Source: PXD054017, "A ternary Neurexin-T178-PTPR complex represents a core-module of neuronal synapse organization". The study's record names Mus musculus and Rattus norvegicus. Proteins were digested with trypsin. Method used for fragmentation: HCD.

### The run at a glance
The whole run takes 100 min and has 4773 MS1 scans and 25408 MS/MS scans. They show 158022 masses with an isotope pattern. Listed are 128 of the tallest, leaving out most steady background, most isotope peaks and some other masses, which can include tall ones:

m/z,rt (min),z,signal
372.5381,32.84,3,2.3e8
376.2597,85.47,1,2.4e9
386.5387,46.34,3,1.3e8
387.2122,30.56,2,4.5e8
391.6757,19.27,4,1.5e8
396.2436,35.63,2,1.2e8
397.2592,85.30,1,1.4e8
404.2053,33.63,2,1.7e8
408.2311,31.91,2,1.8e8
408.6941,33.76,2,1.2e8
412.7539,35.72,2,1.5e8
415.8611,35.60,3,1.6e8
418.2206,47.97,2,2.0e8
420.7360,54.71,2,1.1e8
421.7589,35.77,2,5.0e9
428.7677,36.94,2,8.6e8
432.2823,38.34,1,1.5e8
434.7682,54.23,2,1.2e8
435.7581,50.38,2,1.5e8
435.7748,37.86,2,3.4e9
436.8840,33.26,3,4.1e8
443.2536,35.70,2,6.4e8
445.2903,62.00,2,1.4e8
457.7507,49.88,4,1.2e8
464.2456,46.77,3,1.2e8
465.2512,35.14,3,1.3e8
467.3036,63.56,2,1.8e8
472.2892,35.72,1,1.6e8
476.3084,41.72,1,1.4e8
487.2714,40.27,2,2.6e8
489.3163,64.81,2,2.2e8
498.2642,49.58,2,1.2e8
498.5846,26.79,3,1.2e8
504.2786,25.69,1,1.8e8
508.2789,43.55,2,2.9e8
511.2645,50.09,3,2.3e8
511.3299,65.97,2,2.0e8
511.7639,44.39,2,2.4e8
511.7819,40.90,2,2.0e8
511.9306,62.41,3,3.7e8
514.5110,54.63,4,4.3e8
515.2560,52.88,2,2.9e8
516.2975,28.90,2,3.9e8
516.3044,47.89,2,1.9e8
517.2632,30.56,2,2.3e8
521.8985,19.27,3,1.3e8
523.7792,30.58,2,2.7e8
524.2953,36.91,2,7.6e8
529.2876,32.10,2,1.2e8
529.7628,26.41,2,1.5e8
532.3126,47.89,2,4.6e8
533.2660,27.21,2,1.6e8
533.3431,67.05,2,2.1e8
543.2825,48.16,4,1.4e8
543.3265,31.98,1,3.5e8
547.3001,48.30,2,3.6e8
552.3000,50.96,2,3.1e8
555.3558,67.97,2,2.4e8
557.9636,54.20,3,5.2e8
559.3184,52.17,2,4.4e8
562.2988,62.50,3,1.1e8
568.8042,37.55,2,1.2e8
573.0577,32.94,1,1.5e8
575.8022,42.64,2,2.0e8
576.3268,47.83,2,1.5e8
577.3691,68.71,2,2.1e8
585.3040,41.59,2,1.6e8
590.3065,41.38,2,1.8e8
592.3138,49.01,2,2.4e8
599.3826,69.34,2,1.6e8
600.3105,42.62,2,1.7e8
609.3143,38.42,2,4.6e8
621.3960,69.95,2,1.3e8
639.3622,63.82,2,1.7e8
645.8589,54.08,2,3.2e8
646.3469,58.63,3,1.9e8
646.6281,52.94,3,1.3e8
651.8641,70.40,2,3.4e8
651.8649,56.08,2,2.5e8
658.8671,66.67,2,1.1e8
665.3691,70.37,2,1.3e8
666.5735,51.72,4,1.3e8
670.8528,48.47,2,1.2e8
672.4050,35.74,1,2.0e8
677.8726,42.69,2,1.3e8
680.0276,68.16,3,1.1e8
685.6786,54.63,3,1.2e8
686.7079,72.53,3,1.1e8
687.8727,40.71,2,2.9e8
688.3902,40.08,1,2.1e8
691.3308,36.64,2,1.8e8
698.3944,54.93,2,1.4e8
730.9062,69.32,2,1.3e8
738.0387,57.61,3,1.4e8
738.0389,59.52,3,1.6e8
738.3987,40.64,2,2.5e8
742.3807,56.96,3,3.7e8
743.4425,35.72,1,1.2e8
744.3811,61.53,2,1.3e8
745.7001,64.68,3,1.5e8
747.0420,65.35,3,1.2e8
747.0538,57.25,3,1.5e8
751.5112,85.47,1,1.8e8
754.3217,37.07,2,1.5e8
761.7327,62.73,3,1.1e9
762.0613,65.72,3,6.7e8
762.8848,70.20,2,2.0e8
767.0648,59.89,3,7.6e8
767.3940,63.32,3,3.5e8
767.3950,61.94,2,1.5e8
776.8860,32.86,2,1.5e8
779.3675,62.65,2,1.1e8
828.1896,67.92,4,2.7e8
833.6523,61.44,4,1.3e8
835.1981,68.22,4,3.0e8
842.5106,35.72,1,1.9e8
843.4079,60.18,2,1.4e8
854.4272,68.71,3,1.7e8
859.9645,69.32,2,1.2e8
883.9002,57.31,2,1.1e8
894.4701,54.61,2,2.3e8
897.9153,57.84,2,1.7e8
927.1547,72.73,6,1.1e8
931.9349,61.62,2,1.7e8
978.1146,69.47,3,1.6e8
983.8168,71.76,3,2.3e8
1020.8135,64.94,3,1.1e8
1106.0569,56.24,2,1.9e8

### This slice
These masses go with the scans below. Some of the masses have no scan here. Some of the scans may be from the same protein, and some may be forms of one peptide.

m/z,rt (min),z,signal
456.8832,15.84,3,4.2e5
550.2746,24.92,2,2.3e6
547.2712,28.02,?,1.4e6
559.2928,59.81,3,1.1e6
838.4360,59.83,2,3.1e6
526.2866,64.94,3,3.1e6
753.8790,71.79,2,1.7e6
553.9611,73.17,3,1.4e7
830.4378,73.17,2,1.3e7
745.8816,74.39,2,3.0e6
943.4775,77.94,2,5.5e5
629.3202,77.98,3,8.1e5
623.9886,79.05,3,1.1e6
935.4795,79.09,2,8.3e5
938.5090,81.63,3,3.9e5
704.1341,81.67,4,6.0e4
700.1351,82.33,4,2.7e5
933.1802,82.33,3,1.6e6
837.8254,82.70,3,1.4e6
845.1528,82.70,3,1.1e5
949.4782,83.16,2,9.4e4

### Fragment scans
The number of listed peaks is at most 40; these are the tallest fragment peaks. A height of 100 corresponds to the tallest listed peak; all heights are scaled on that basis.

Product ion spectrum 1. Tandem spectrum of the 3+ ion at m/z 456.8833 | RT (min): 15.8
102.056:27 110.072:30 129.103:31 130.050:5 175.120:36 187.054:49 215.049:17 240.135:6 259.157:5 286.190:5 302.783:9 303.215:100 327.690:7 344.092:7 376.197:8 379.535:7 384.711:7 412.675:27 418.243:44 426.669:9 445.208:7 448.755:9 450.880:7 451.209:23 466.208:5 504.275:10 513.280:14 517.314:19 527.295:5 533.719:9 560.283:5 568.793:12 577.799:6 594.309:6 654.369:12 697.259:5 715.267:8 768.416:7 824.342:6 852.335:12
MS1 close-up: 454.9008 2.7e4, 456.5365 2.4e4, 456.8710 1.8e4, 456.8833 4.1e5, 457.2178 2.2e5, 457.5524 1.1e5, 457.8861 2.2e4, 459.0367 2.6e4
Proposed peptide: C[Pyro-carbamidomethyl]AEEKNHVDKR
Probability: 0.75
Other contenders: something else (0.25)
Source protein: Excitatory amino acid transporter 3 (Slc1a1, P51907, Rattus norvegicus), if the peptide is right
Marked peaks:
y2: 303.215
a2: 187.054
y3: 418.243
y1: 175.120
imm(H): 110.072
imm(E): 102.056
prec-NH3^3: 451.209
y4: 517.314
b2: 215.049
y8^2: 513.280
b7: 852.335
y9-H2O^2: 568.793
y5: 654.369
y8-H2O^2: 504.275
b9^2: 533.719
y7^2: 448.755
b7^2: 426.669
b6: 715.267
y6-NH3^2: 376.197
y6: 768.416
y5^2: 327.690
prec-H2O^3: 450.880
b3: 344.092
y6^2: 384.711
a7: 824.342
y9^2: 577.799
b6-H2O: 697.259
y4^2: 259.157
y2-NH3: 286.190
internal NHVD: 466.208

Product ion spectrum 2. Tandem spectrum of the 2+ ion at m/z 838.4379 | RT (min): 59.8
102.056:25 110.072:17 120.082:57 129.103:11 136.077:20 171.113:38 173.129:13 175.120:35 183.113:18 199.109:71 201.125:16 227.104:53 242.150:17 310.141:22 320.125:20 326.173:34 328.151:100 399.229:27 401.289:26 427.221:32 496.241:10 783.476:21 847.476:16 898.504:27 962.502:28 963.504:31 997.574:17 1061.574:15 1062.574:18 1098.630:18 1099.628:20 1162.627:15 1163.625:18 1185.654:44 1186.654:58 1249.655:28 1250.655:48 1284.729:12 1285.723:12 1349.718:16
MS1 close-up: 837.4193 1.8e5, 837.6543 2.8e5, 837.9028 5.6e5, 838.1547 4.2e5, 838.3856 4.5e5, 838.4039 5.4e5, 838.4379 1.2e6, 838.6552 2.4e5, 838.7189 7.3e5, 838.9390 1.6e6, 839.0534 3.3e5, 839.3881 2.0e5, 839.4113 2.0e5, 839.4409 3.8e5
Proposed peptide: TPEVSTVDAM[Oxidation]LDLIR
Probability: 0.99
Source protein: Excitatory amino acid transporter 3 (Slc1a1, P51907, Rattus norvegicus)
Marked peaks:
b3: 328.151
b2: 199.109
y11-CH4SO 13C: 1186.654
y11-CH4SO: 1185.654
a2: 171.113
y1: 175.120
internal PEV: 326.173
b4: 427.221
y8 13C: 963.504
y11: 1249.655
y8: 962.502
y8-CH4SO: 898.504
a4: 399.229
y3: 401.289
imm(E): 102.056
b3-H2O: 310.141
y7-CH4SO: 783.476
y10 13C: 1163.625
y9 13C: 1062.574
y9-CH4SO: 997.574
y7: 847.476
y10: 1162.627
y9: 1061.574
y12-CH4SO 13C: 1285.723
y12-CH4SO: 1284.729
b5-H2O: 496.241

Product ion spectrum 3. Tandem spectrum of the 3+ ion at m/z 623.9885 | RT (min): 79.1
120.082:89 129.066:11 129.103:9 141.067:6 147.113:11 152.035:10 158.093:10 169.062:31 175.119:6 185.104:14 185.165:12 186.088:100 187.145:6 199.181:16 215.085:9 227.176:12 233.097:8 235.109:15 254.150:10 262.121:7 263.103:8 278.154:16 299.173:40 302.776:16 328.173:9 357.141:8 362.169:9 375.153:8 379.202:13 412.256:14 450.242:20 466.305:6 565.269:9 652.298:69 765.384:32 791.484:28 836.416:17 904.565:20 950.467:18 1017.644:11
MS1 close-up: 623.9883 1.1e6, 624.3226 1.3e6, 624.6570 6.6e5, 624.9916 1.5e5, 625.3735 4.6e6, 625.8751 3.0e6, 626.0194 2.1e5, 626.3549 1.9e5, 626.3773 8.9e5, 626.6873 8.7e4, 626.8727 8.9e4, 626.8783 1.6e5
Proposed peptide: GQILVDFFNALSDATMK
Probability: 0.99
Source protein: Excitatory amino acid transporter 3 (Slc1a1, P51907, Rattus norvegicus)
Marked peaks:
b2: 186.088
imm(F): 120.082
y6: 652.298
b3: 299.173
y7: 765.384
b2-NH3: 169.062
y4: 450.242
y9: 950.467
y8: 836.416
y2: 278.154
internal IL-CO: 199.181
internal DF-CO: 235.109
b4: 412.256
y3: 379.202
internal IL: 227.176
y1: 147.113
a2: 158.093
internal TM-H2O: 215.085
y1-H2O: 129.103
y5: 565.269
internal TM: 233.097
internal SDAT: 375.153
internal DF: 263.103
internal FN: 262.121

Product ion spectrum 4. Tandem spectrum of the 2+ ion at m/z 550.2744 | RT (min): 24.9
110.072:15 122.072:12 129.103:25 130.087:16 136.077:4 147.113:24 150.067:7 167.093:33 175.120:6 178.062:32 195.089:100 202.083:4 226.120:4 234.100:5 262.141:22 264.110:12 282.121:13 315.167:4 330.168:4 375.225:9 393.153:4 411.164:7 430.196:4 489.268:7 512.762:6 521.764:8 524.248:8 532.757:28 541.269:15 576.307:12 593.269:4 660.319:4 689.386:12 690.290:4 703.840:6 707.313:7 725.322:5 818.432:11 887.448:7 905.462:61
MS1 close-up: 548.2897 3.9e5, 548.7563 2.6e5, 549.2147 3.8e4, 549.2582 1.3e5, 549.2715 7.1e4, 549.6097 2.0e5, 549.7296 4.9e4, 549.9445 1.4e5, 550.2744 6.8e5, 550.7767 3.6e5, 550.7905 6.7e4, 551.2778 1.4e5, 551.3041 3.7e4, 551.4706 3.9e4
Proposed peptide: GHSELSNLDK
Probability: 0.99
Source protein: Excitatory amino acid transporter 3 (Slc1a1, P51907, Rattus norvegicus)
Marked peaks:
b2: 195.089
y8: 905.462
a2: 167.093
y1-H2O: 129.103
y1: 147.113
y2: 262.141
y1-NH3: 130.087
prec-H2O^2: 541.269
imm(H): 110.072
b3: 282.121
y5: 576.307
y6: 689.386
b3-H2O: 264.110
y7: 818.432
y3: 375.225
b5: 524.248
y9^2: 521.764
y8-H2O: 887.448
b4: 411.164
y4: 489.268
b7-H2O: 707.313
y9-H2O^2: 512.762
b7: 725.322
internal SEL: 330.168
b6-H2O: 593.269
internal LSN: 315.167
b4-H2O: 393.153
internal SN: 202.083
internal SNLD: 430.196

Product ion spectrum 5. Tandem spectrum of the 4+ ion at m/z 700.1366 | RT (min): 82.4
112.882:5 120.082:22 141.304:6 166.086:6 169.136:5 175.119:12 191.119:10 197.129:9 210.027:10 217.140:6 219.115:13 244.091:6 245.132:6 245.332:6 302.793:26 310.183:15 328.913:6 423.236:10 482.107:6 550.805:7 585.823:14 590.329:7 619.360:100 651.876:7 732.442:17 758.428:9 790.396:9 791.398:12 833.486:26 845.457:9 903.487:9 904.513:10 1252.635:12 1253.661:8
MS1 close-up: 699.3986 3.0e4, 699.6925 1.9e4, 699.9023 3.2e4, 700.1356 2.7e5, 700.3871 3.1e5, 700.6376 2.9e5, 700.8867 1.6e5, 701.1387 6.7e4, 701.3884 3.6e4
Proposed peptide: FALGMAQALLTALMISSSSATLPVTFR
Probability: 0.90
Source protein: Excitatory amino acid transporter 3 (Slc1a1, P51907, Rattus norvegicus)
Marked peaks:
y5: 619.360
y7: 833.486
imm(F): 120.082
y6: 732.442
y5^2: 310.183
b2: 219.115
y12: 1252.635
y1: 175.119
y8: 904.513
y3: 423.236
a2: 191.119
b8: 790.396
b9: 903.487
internal PV: 197.129
internal LM: 245.132
internal PV-CO: 169.136

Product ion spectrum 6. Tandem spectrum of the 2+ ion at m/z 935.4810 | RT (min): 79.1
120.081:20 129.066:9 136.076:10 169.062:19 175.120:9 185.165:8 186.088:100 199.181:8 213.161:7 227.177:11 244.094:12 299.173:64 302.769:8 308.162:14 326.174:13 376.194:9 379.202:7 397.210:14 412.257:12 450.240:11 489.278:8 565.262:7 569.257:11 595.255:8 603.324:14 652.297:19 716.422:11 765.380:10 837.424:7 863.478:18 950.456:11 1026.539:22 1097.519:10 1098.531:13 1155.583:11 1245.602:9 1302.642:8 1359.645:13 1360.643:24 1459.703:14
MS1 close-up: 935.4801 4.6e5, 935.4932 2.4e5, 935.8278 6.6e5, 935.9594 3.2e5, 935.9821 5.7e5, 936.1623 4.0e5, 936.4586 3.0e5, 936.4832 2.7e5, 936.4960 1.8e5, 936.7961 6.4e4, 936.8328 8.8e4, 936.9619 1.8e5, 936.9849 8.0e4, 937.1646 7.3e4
The same neutral mass as scan 3, at another charge and at about the same time. Recurring here: scan 3's b3, b4, y3, y4, y5, y6, y7 and y9.
Proposed peptide: GQILVDFFNALSDATMK
Probability: 0.99
Source protein: Excitatory amino acid transporter 3 (Slc1a1, P51907, Rattus norvegicus)
Marked peaks:
b2: 186.088
b3: 299.173
imm(F): 120.081
b2-NH3: 169.062
y6: 652.297
y12: 1359.645
y10 13C: 1098.531
b4: 412.257
y9: 950.456
y4: 450.240
internal IL: 227.177
y10: 1097.519
y7: 765.380
internal IL-CO: 199.181
internal LV-CO: 185.165
y3: 379.202
internal LV: 213.161
y5: 565.262

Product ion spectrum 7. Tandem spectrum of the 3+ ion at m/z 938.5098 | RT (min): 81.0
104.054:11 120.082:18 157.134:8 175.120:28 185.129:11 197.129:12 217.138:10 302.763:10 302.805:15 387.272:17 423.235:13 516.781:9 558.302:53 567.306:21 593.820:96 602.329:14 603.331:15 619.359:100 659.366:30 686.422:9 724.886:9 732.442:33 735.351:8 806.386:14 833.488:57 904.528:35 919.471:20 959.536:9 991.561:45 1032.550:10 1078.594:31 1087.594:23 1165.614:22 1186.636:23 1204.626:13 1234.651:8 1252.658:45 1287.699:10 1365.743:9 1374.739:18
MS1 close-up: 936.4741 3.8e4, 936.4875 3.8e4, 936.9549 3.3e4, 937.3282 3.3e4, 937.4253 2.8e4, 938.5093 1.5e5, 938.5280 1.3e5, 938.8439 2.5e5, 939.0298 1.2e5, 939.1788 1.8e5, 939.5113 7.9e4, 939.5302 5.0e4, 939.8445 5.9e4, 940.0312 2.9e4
Compared with scan 5, this peptide measures about 15.99 Da heavier. Recurring here: that scan's y1, y3, y5, y6, y7, y8 and y12. Shifted by that mass: scan 5's b8 to 806.386, b9 to 919.471.
Proposed peptide: FALGM[Oxidation]AQALLTALMISSSSATLPVTFR
Probability: 0.99
Source protein: Excitatory amino acid transporter 3 (Slc1a1, P51907, Rattus norvegicus)
Marked peaks:
y5: 619.359
y7: 833.488
y12: 1252.658
y9: 991.561
y8: 904.528
y6: 732.442
y10: 1078.594
y1: 175.120
b12-H2O: 1186.636
y11: 1165.614
b9: 919.471
imm(F): 120.082
b8: 806.386
y5-NH3: 602.329
b12: 1204.626
y3: 423.235
internal PV: 197.129
imm(M): 104.054
internal AL: 185.129
b10: 1032.550
y13: 1365.743
b7: 735.351
y12-H2O: 1234.651
internal AL-CO: 157.134

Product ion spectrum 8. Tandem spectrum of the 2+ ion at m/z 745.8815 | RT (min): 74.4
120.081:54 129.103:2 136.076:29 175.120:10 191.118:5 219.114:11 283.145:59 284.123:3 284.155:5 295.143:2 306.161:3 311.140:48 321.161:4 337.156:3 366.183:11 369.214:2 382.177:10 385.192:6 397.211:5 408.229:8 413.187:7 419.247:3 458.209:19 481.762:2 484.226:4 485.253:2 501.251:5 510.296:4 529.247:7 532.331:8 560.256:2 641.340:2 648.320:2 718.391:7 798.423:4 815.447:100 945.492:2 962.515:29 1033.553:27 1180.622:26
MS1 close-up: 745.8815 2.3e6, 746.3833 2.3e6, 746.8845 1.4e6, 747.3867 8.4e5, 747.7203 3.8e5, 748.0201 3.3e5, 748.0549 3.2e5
Proposed peptide: FYFAFPGEILMR
Probability: 0.99
Source protein: Excitatory amino acid transporter 3 (Slc1a1, P51907, Rattus norvegicus)
Marked peaks:
y7: 815.447
a2: 283.145
imm(F): 120.081
b2: 311.140
imm(Y): 136.076
y8: 962.515
y9: 1033.553
y10: 1180.622
b3: 458.209
internal FAF: 366.183
internal FA: 219.114
internal YFA: 382.177
y1: 175.120
y4: 532.331
y7^2: 408.229
y6: 718.391
b4: 529.247
internal PGEI: 397.211
internal FA-CO: 191.118
a4: 501.251
y7-NH3: 798.423
internal PGEIL: 510.296
y3: 419.247
internal PGE: 284.123
y2: 306.161
y8^2: 481.762
y8-NH3: 945.492

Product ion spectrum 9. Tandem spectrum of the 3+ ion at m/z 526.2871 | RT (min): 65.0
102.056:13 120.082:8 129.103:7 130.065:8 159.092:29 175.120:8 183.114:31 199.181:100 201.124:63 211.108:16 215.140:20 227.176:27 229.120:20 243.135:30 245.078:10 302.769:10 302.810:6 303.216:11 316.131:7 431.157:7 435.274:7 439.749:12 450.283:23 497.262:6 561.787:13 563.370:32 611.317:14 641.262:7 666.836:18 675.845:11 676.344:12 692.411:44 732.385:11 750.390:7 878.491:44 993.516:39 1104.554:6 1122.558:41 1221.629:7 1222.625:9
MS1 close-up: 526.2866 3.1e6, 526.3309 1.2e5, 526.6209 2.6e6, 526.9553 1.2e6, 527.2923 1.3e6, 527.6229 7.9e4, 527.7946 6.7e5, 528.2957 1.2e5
Proposed peptide: IIEVEDWEIFRK
Probability: 0.99
Source protein: Excitatory amino acid transporter 3 (Slc1a1, P51907, Rattus norvegicus)
Marked peaks:
a2: 199.181
internal EV-CO: 201.124
y6: 878.491
y5: 692.411
y8: 1122.558
y7: 993.516
y4: 563.370
internal IE: 243.135
imm(W): 159.092
b2: 227.176
y3: 450.283
internal EV: 229.120
internal IE-CO: 215.140
y10-H2O^2: 666.836
internal EV-H2O: 211.108
y9^2: 611.317
imm(E): 102.056
y8^2: 561.787
y6^2: 439.749
y10^2 13C: 676.344
y10^2: 675.845
y2: 303.216
y11^2: 732.385
internal ED: 245.078
y9 13C: 1222.625
imm(F): 120.082
y9: 1221.629
internal WE: 316.131
internal EDW: 431.157
y1-H2O: 129.103
y7^2: 497.262
y8-H2O: 1104.554

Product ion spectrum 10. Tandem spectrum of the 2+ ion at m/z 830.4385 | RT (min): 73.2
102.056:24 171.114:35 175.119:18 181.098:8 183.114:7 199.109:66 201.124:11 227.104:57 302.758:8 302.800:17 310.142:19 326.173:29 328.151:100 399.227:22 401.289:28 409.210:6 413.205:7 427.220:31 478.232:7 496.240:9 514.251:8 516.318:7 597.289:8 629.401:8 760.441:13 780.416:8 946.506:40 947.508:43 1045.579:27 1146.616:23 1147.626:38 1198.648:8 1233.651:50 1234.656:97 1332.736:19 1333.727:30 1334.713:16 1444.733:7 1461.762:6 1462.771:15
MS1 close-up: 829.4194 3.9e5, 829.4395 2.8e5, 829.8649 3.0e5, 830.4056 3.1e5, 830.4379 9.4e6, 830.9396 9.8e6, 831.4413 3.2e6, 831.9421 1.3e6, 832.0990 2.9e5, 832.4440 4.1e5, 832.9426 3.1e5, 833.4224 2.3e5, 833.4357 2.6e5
Relative to scan 2, the neutral mass is about 16.00 Da lighter. Recurring here: that scan's b2, b3, b4, y1 and y3. Shifted by that mass: that scan's y8 to 946.506, y9 to 1045.579, y10 to 1146.616, y11 to 1233.651.
Proposed peptide: TPEVSTVDAMLDLIR
Probability: 0.99
Source protein: Excitatory amino acid transporter 3 (Slc1a1, P51907, Rattus norvegicus)
Marked peaks:
b3: 328.151
b2: 199.109
internal PE: 227.104
y11: 1233.651
y8 13C: 947.508
y8: 946.506
a2: 171.114
b4: 427.220
internal PEV: 326.173
y3: 401.289
y9: 1045.579
imm(E): 102.056
y10: 1146.616
a4: 399.227
b3-H2O: 310.142
y12: 1332.736
y1: 175.119
y6: 760.441
internal TV: 201.124
b5-H2O: 496.240
b2-H2O: 181.098
b6-H2O: 597.289
y5: 629.401
b5: 514.251
y4: 516.318
internal TV-H2O: 183.114
internal PEVS: 413.205
y13-NH3: 1444.733
b4-H2O: 409.210
y13: 1461.762

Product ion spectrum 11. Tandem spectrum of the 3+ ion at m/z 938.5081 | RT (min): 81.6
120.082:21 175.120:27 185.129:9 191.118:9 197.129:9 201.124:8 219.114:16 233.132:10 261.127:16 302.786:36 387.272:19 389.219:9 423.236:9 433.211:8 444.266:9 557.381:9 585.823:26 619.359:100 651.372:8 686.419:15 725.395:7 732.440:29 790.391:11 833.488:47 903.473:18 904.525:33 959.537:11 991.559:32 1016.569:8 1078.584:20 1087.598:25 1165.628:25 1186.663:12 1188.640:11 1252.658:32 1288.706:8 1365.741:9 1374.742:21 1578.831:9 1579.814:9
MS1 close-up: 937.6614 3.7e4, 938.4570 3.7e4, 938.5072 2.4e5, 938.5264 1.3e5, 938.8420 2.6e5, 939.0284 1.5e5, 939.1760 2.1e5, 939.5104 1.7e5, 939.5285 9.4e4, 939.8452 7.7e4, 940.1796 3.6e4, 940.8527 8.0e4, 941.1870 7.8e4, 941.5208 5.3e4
The same precursor as scan 7. A modification may sit on another residue here, which would move the fragments between the two sites. Recurring here: scan 7's y6, y7, y8, y9, y10, y11, y12 and y13.
Proposed peptide: FALGMAQALLTALM[Oxidation]ISSSSATLPVTFR
Probability: 0.99
Source protein: Excitatory amino acid transporter 3 (Slc1a1, P51907, Rattus norvegicus)
Marked peaks:
y5: 619.359
y7: 833.488
y8: 904.525
y12: 1252.658
y9: 991.559
y6: 732.440
y1: 175.120
y11: 1165.628
imm(F): 120.082
y10: 1078.584
b9: 903.473
internal LM[Oxidation]: 261.127
b2: 219.114
b8: 790.391
b12: 1188.640
internal LM[Oxidation]-CO: 233.132
internal AL: 185.129
y13: 1365.741
internal PV: 197.129
y3: 423.236
a2: 191.118
b4: 389.219
b10: 1016.569
internal IS: 201.124
internal TALM[Oxidation]: 433.211

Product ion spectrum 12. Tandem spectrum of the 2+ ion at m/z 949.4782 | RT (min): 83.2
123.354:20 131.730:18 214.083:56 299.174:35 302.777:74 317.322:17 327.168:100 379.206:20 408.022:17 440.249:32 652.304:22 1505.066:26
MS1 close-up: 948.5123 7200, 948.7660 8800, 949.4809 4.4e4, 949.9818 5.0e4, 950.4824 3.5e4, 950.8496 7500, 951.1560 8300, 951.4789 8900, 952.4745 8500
Proposed peptide: [Formyl]-GQILVDFFNALSDATMK
Probability: 0.40
Other contenders: something else (0.60)
Source protein: Excitatory amino acid transporter 3 (Slc1a1, P51907, Rattus norvegicus), if the peptide is right
Marked peaks:
b3: 327.168
b2: 214.083
a3: 299.174
b4: 440.249
y6: 652.304
y3: 379.206

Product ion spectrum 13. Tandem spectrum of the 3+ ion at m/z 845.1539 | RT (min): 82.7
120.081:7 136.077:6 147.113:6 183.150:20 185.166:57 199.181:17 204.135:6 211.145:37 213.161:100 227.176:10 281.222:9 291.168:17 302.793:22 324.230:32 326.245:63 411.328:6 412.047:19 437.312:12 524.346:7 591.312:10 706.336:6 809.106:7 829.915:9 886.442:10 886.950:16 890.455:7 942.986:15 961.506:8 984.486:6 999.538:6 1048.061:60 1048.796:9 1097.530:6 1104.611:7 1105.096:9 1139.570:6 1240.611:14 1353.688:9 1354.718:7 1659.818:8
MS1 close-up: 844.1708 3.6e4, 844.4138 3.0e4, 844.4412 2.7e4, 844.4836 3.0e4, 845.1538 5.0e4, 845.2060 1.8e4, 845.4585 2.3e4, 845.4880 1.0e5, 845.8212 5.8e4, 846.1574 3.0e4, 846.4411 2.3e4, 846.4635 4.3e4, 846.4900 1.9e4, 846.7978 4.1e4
Proposed peptide: no confident match

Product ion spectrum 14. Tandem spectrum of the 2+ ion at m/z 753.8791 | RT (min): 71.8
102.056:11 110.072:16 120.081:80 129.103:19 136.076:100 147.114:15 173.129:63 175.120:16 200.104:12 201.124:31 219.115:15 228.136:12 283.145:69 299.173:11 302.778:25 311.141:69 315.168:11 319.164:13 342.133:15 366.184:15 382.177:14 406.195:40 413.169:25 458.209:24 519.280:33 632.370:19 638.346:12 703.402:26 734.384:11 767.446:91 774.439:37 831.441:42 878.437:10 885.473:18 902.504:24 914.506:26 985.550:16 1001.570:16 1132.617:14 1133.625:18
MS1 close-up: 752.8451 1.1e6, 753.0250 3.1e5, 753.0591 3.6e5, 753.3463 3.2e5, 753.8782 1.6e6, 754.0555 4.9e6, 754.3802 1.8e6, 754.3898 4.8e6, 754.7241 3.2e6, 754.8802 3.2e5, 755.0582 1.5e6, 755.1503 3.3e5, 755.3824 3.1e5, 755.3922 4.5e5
Against scan 8, this peptide measures about 16.00 Da heavier. The peaks in common include scan 8's b2, b3 and y1. Moved by the same mass: that scan's y6 to 734.384, y7 to 831.441.
Proposed peptide: FYFAFPGEILM[Oxidation]R
Probability: 0.90
Source protein: Excitatory amino acid transporter 3 (Slc1a1, P51907, Rattus norvegicus)
Marked peaks:
imm(Y): 136.076
y7-CH4SO: 767.446
imm(F): 120.081
b2: 311.141
a2: 283.145
y7: 831.441
b3: 458.209
y10-CH4SO 13C: 1133.625
y1: 175.120
y9-CH4SO: 985.550
internal FAF: 366.184
y10-CH4SO: 1132.617
internal YFA: 382.177
y6: 734.384
imm(E): 102.056
Probable co-eluting peptide: SINPDEAVAYGAAVQAAILSGDK [z=3] - y1 147.114, b2 201.124, b3 315.168, y3 319.164, y4 406.195, y5 519.280, y7 703.402, y8 774.439, y9 902.504, y10 1001.570

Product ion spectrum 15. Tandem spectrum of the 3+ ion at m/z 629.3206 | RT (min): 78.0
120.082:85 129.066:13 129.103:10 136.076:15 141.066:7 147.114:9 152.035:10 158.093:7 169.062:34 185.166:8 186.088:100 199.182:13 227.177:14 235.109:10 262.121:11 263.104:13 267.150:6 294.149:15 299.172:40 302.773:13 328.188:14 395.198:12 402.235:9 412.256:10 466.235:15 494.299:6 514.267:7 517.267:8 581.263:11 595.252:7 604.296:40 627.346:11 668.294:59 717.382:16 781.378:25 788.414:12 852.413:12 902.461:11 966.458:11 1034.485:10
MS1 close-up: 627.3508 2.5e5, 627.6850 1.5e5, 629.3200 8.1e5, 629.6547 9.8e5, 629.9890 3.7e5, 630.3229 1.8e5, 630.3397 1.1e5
Against scan 6, the neutral mass is about 15.99 Da heavier. Shared peaks include scan 6's b2, b3 and b4. Shifted by that mass: scan 6's y3 to 395.198, y4 to 466.235, y5 to 581.263, y6 to 668.294, y7 to 781.378.
Proposed peptide: GQILVDFFNALSDATM[Oxidation]K
Probability: 0.99
Source protein: Excitatory amino acid transporter 3 (Slc1a1, P51907, Rattus norvegicus)
Marked peaks:
b2: 186.088
imm(F): 120.082
y6: 668.294
b3: 299.172
y6-CH4SO: 604.296
b2-NH3: 169.062
y7: 781.378
y7-CH4SO: 717.382
y4: 466.235
y2: 294.149
internal LVD: 328.188
internal IL: 227.177
internal IL-CO: 199.182
internal DF: 263.104
y8: 852.413
y8-CH4SO: 788.414
y3: 395.198
y9: 966.458
y9-CH4SO: 902.461
internal FN: 262.121
y5: 581.263
y1-H2O: 129.103
internal DF-CO: 235.109
b4: 412.256
y4-CH4SO: 402.235
y1: 147.114
y5-CH4SO: 517.267
a2: 158.093
b5-NH3: 494.299

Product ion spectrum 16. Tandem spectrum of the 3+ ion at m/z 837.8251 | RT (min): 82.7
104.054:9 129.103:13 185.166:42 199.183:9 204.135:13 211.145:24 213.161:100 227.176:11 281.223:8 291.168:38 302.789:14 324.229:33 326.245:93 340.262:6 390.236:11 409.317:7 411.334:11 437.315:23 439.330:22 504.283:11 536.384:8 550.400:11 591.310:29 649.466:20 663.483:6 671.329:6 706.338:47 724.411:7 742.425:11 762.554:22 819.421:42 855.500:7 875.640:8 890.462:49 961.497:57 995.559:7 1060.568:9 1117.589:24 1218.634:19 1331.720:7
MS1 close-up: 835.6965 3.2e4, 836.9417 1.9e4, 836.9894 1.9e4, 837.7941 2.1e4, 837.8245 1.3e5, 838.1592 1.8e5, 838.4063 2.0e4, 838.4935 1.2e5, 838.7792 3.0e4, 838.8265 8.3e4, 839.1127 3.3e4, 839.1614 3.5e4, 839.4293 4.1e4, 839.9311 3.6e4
Proposed peptide: LVILPLIISSMITGVAALDSNVSGK
Probability: 0.99
Source protein: Excitatory amino acid transporter 3 (Slc1a1, P51907, Rattus norvegicus)
Marked peaks:
b2: 213.161
b3: 326.245
y10: 961.497
y9: 890.462
y7: 706.338
a2: 185.166
y8: 819.421
y3: 291.168
internal ILP: 324.229
y6: 591.310
internal LP: 211.145
y12: 1117.589
internal ILPL: 437.315
b4: 439.330
b7: 762.554
b6: 649.466
y13: 1218.634
y2: 204.135
y1-H2O: 129.103
y4: 390.236
a4: 411.334
internal IL: 227.176
y5: 504.283
imm(M): 104.054
internal IL-CO: 199.183
y11: 1060.568
b8: 875.640
b5: 536.384
y14: 1331.720
internal LII: 340.262

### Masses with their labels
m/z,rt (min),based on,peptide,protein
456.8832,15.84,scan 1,C[Pyro-carbamidomethyl]AEEKNHVDKR (uncertain),"Slc1a1, if the peptide is right"
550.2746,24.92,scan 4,GHSELSNLDK,Slc1a1
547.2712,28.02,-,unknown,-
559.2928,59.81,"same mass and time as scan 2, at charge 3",TPEVSTVDAM[Oxidation]LDLIR,Slc1a1
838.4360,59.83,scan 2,TPEVSTVDAM[Oxidation]LDLIR,Slc1a1
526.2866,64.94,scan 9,IIEVEDWEIFRK,Slc1a1
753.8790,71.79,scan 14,FYFAFPGEILM[Oxidation]R,Slc1a1
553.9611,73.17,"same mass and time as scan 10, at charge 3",TPEVSTVDAMLDLIR,Slc1a1
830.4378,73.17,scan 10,TPEVSTVDAMLDLIR,Slc1a1
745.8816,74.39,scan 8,FYFAFPGEILMR,Slc1a1
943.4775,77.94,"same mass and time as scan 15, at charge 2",GQILVDFFNALSDATM[Oxidation]K,Slc1a1
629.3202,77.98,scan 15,GQILVDFFNALSDATM[Oxidation]K,Slc1a1
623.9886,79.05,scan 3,GQILVDFFNALSDATMK,Slc1a1
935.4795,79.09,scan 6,GQILVDFFNALSDATMK,Slc1a1
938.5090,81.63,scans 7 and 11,FALGM[Oxidation]AQALLTALMISSSSATLPVTFR,Slc1a1
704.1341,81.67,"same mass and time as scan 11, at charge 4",FALGMAQALLTALM[Oxidation]ISSSSATLPVTFR,Slc1a1
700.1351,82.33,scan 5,FALGMAQALLTALMISSSSATLPVTFR,Slc1a1
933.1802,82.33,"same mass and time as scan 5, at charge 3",FALGMAQALLTALMISSSSATLPVTFR,Slc1a1
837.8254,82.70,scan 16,LVILPLIISSMITGVAALDSNVSGK,Slc1a1
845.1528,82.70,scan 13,unknown,-
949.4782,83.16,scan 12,[Formyl]-GQILVDFFNALSDATMK (only a guess),"Slc1a1, if the peptide is right"

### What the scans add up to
- Scans 2, 3, 4, 5, 6, 7, 8, 9, 10, 11, 14, 15 and 16: 7 peptides of Excitatory amino acid transporter 3 (Slc1a1, P51907, Rattus norvegicus). These scans cover residues 40-61, 65-89, 133-147, 232-248, 269-280 and 315-341 of its 523 residues. Scans 1 and 12 may belong here too.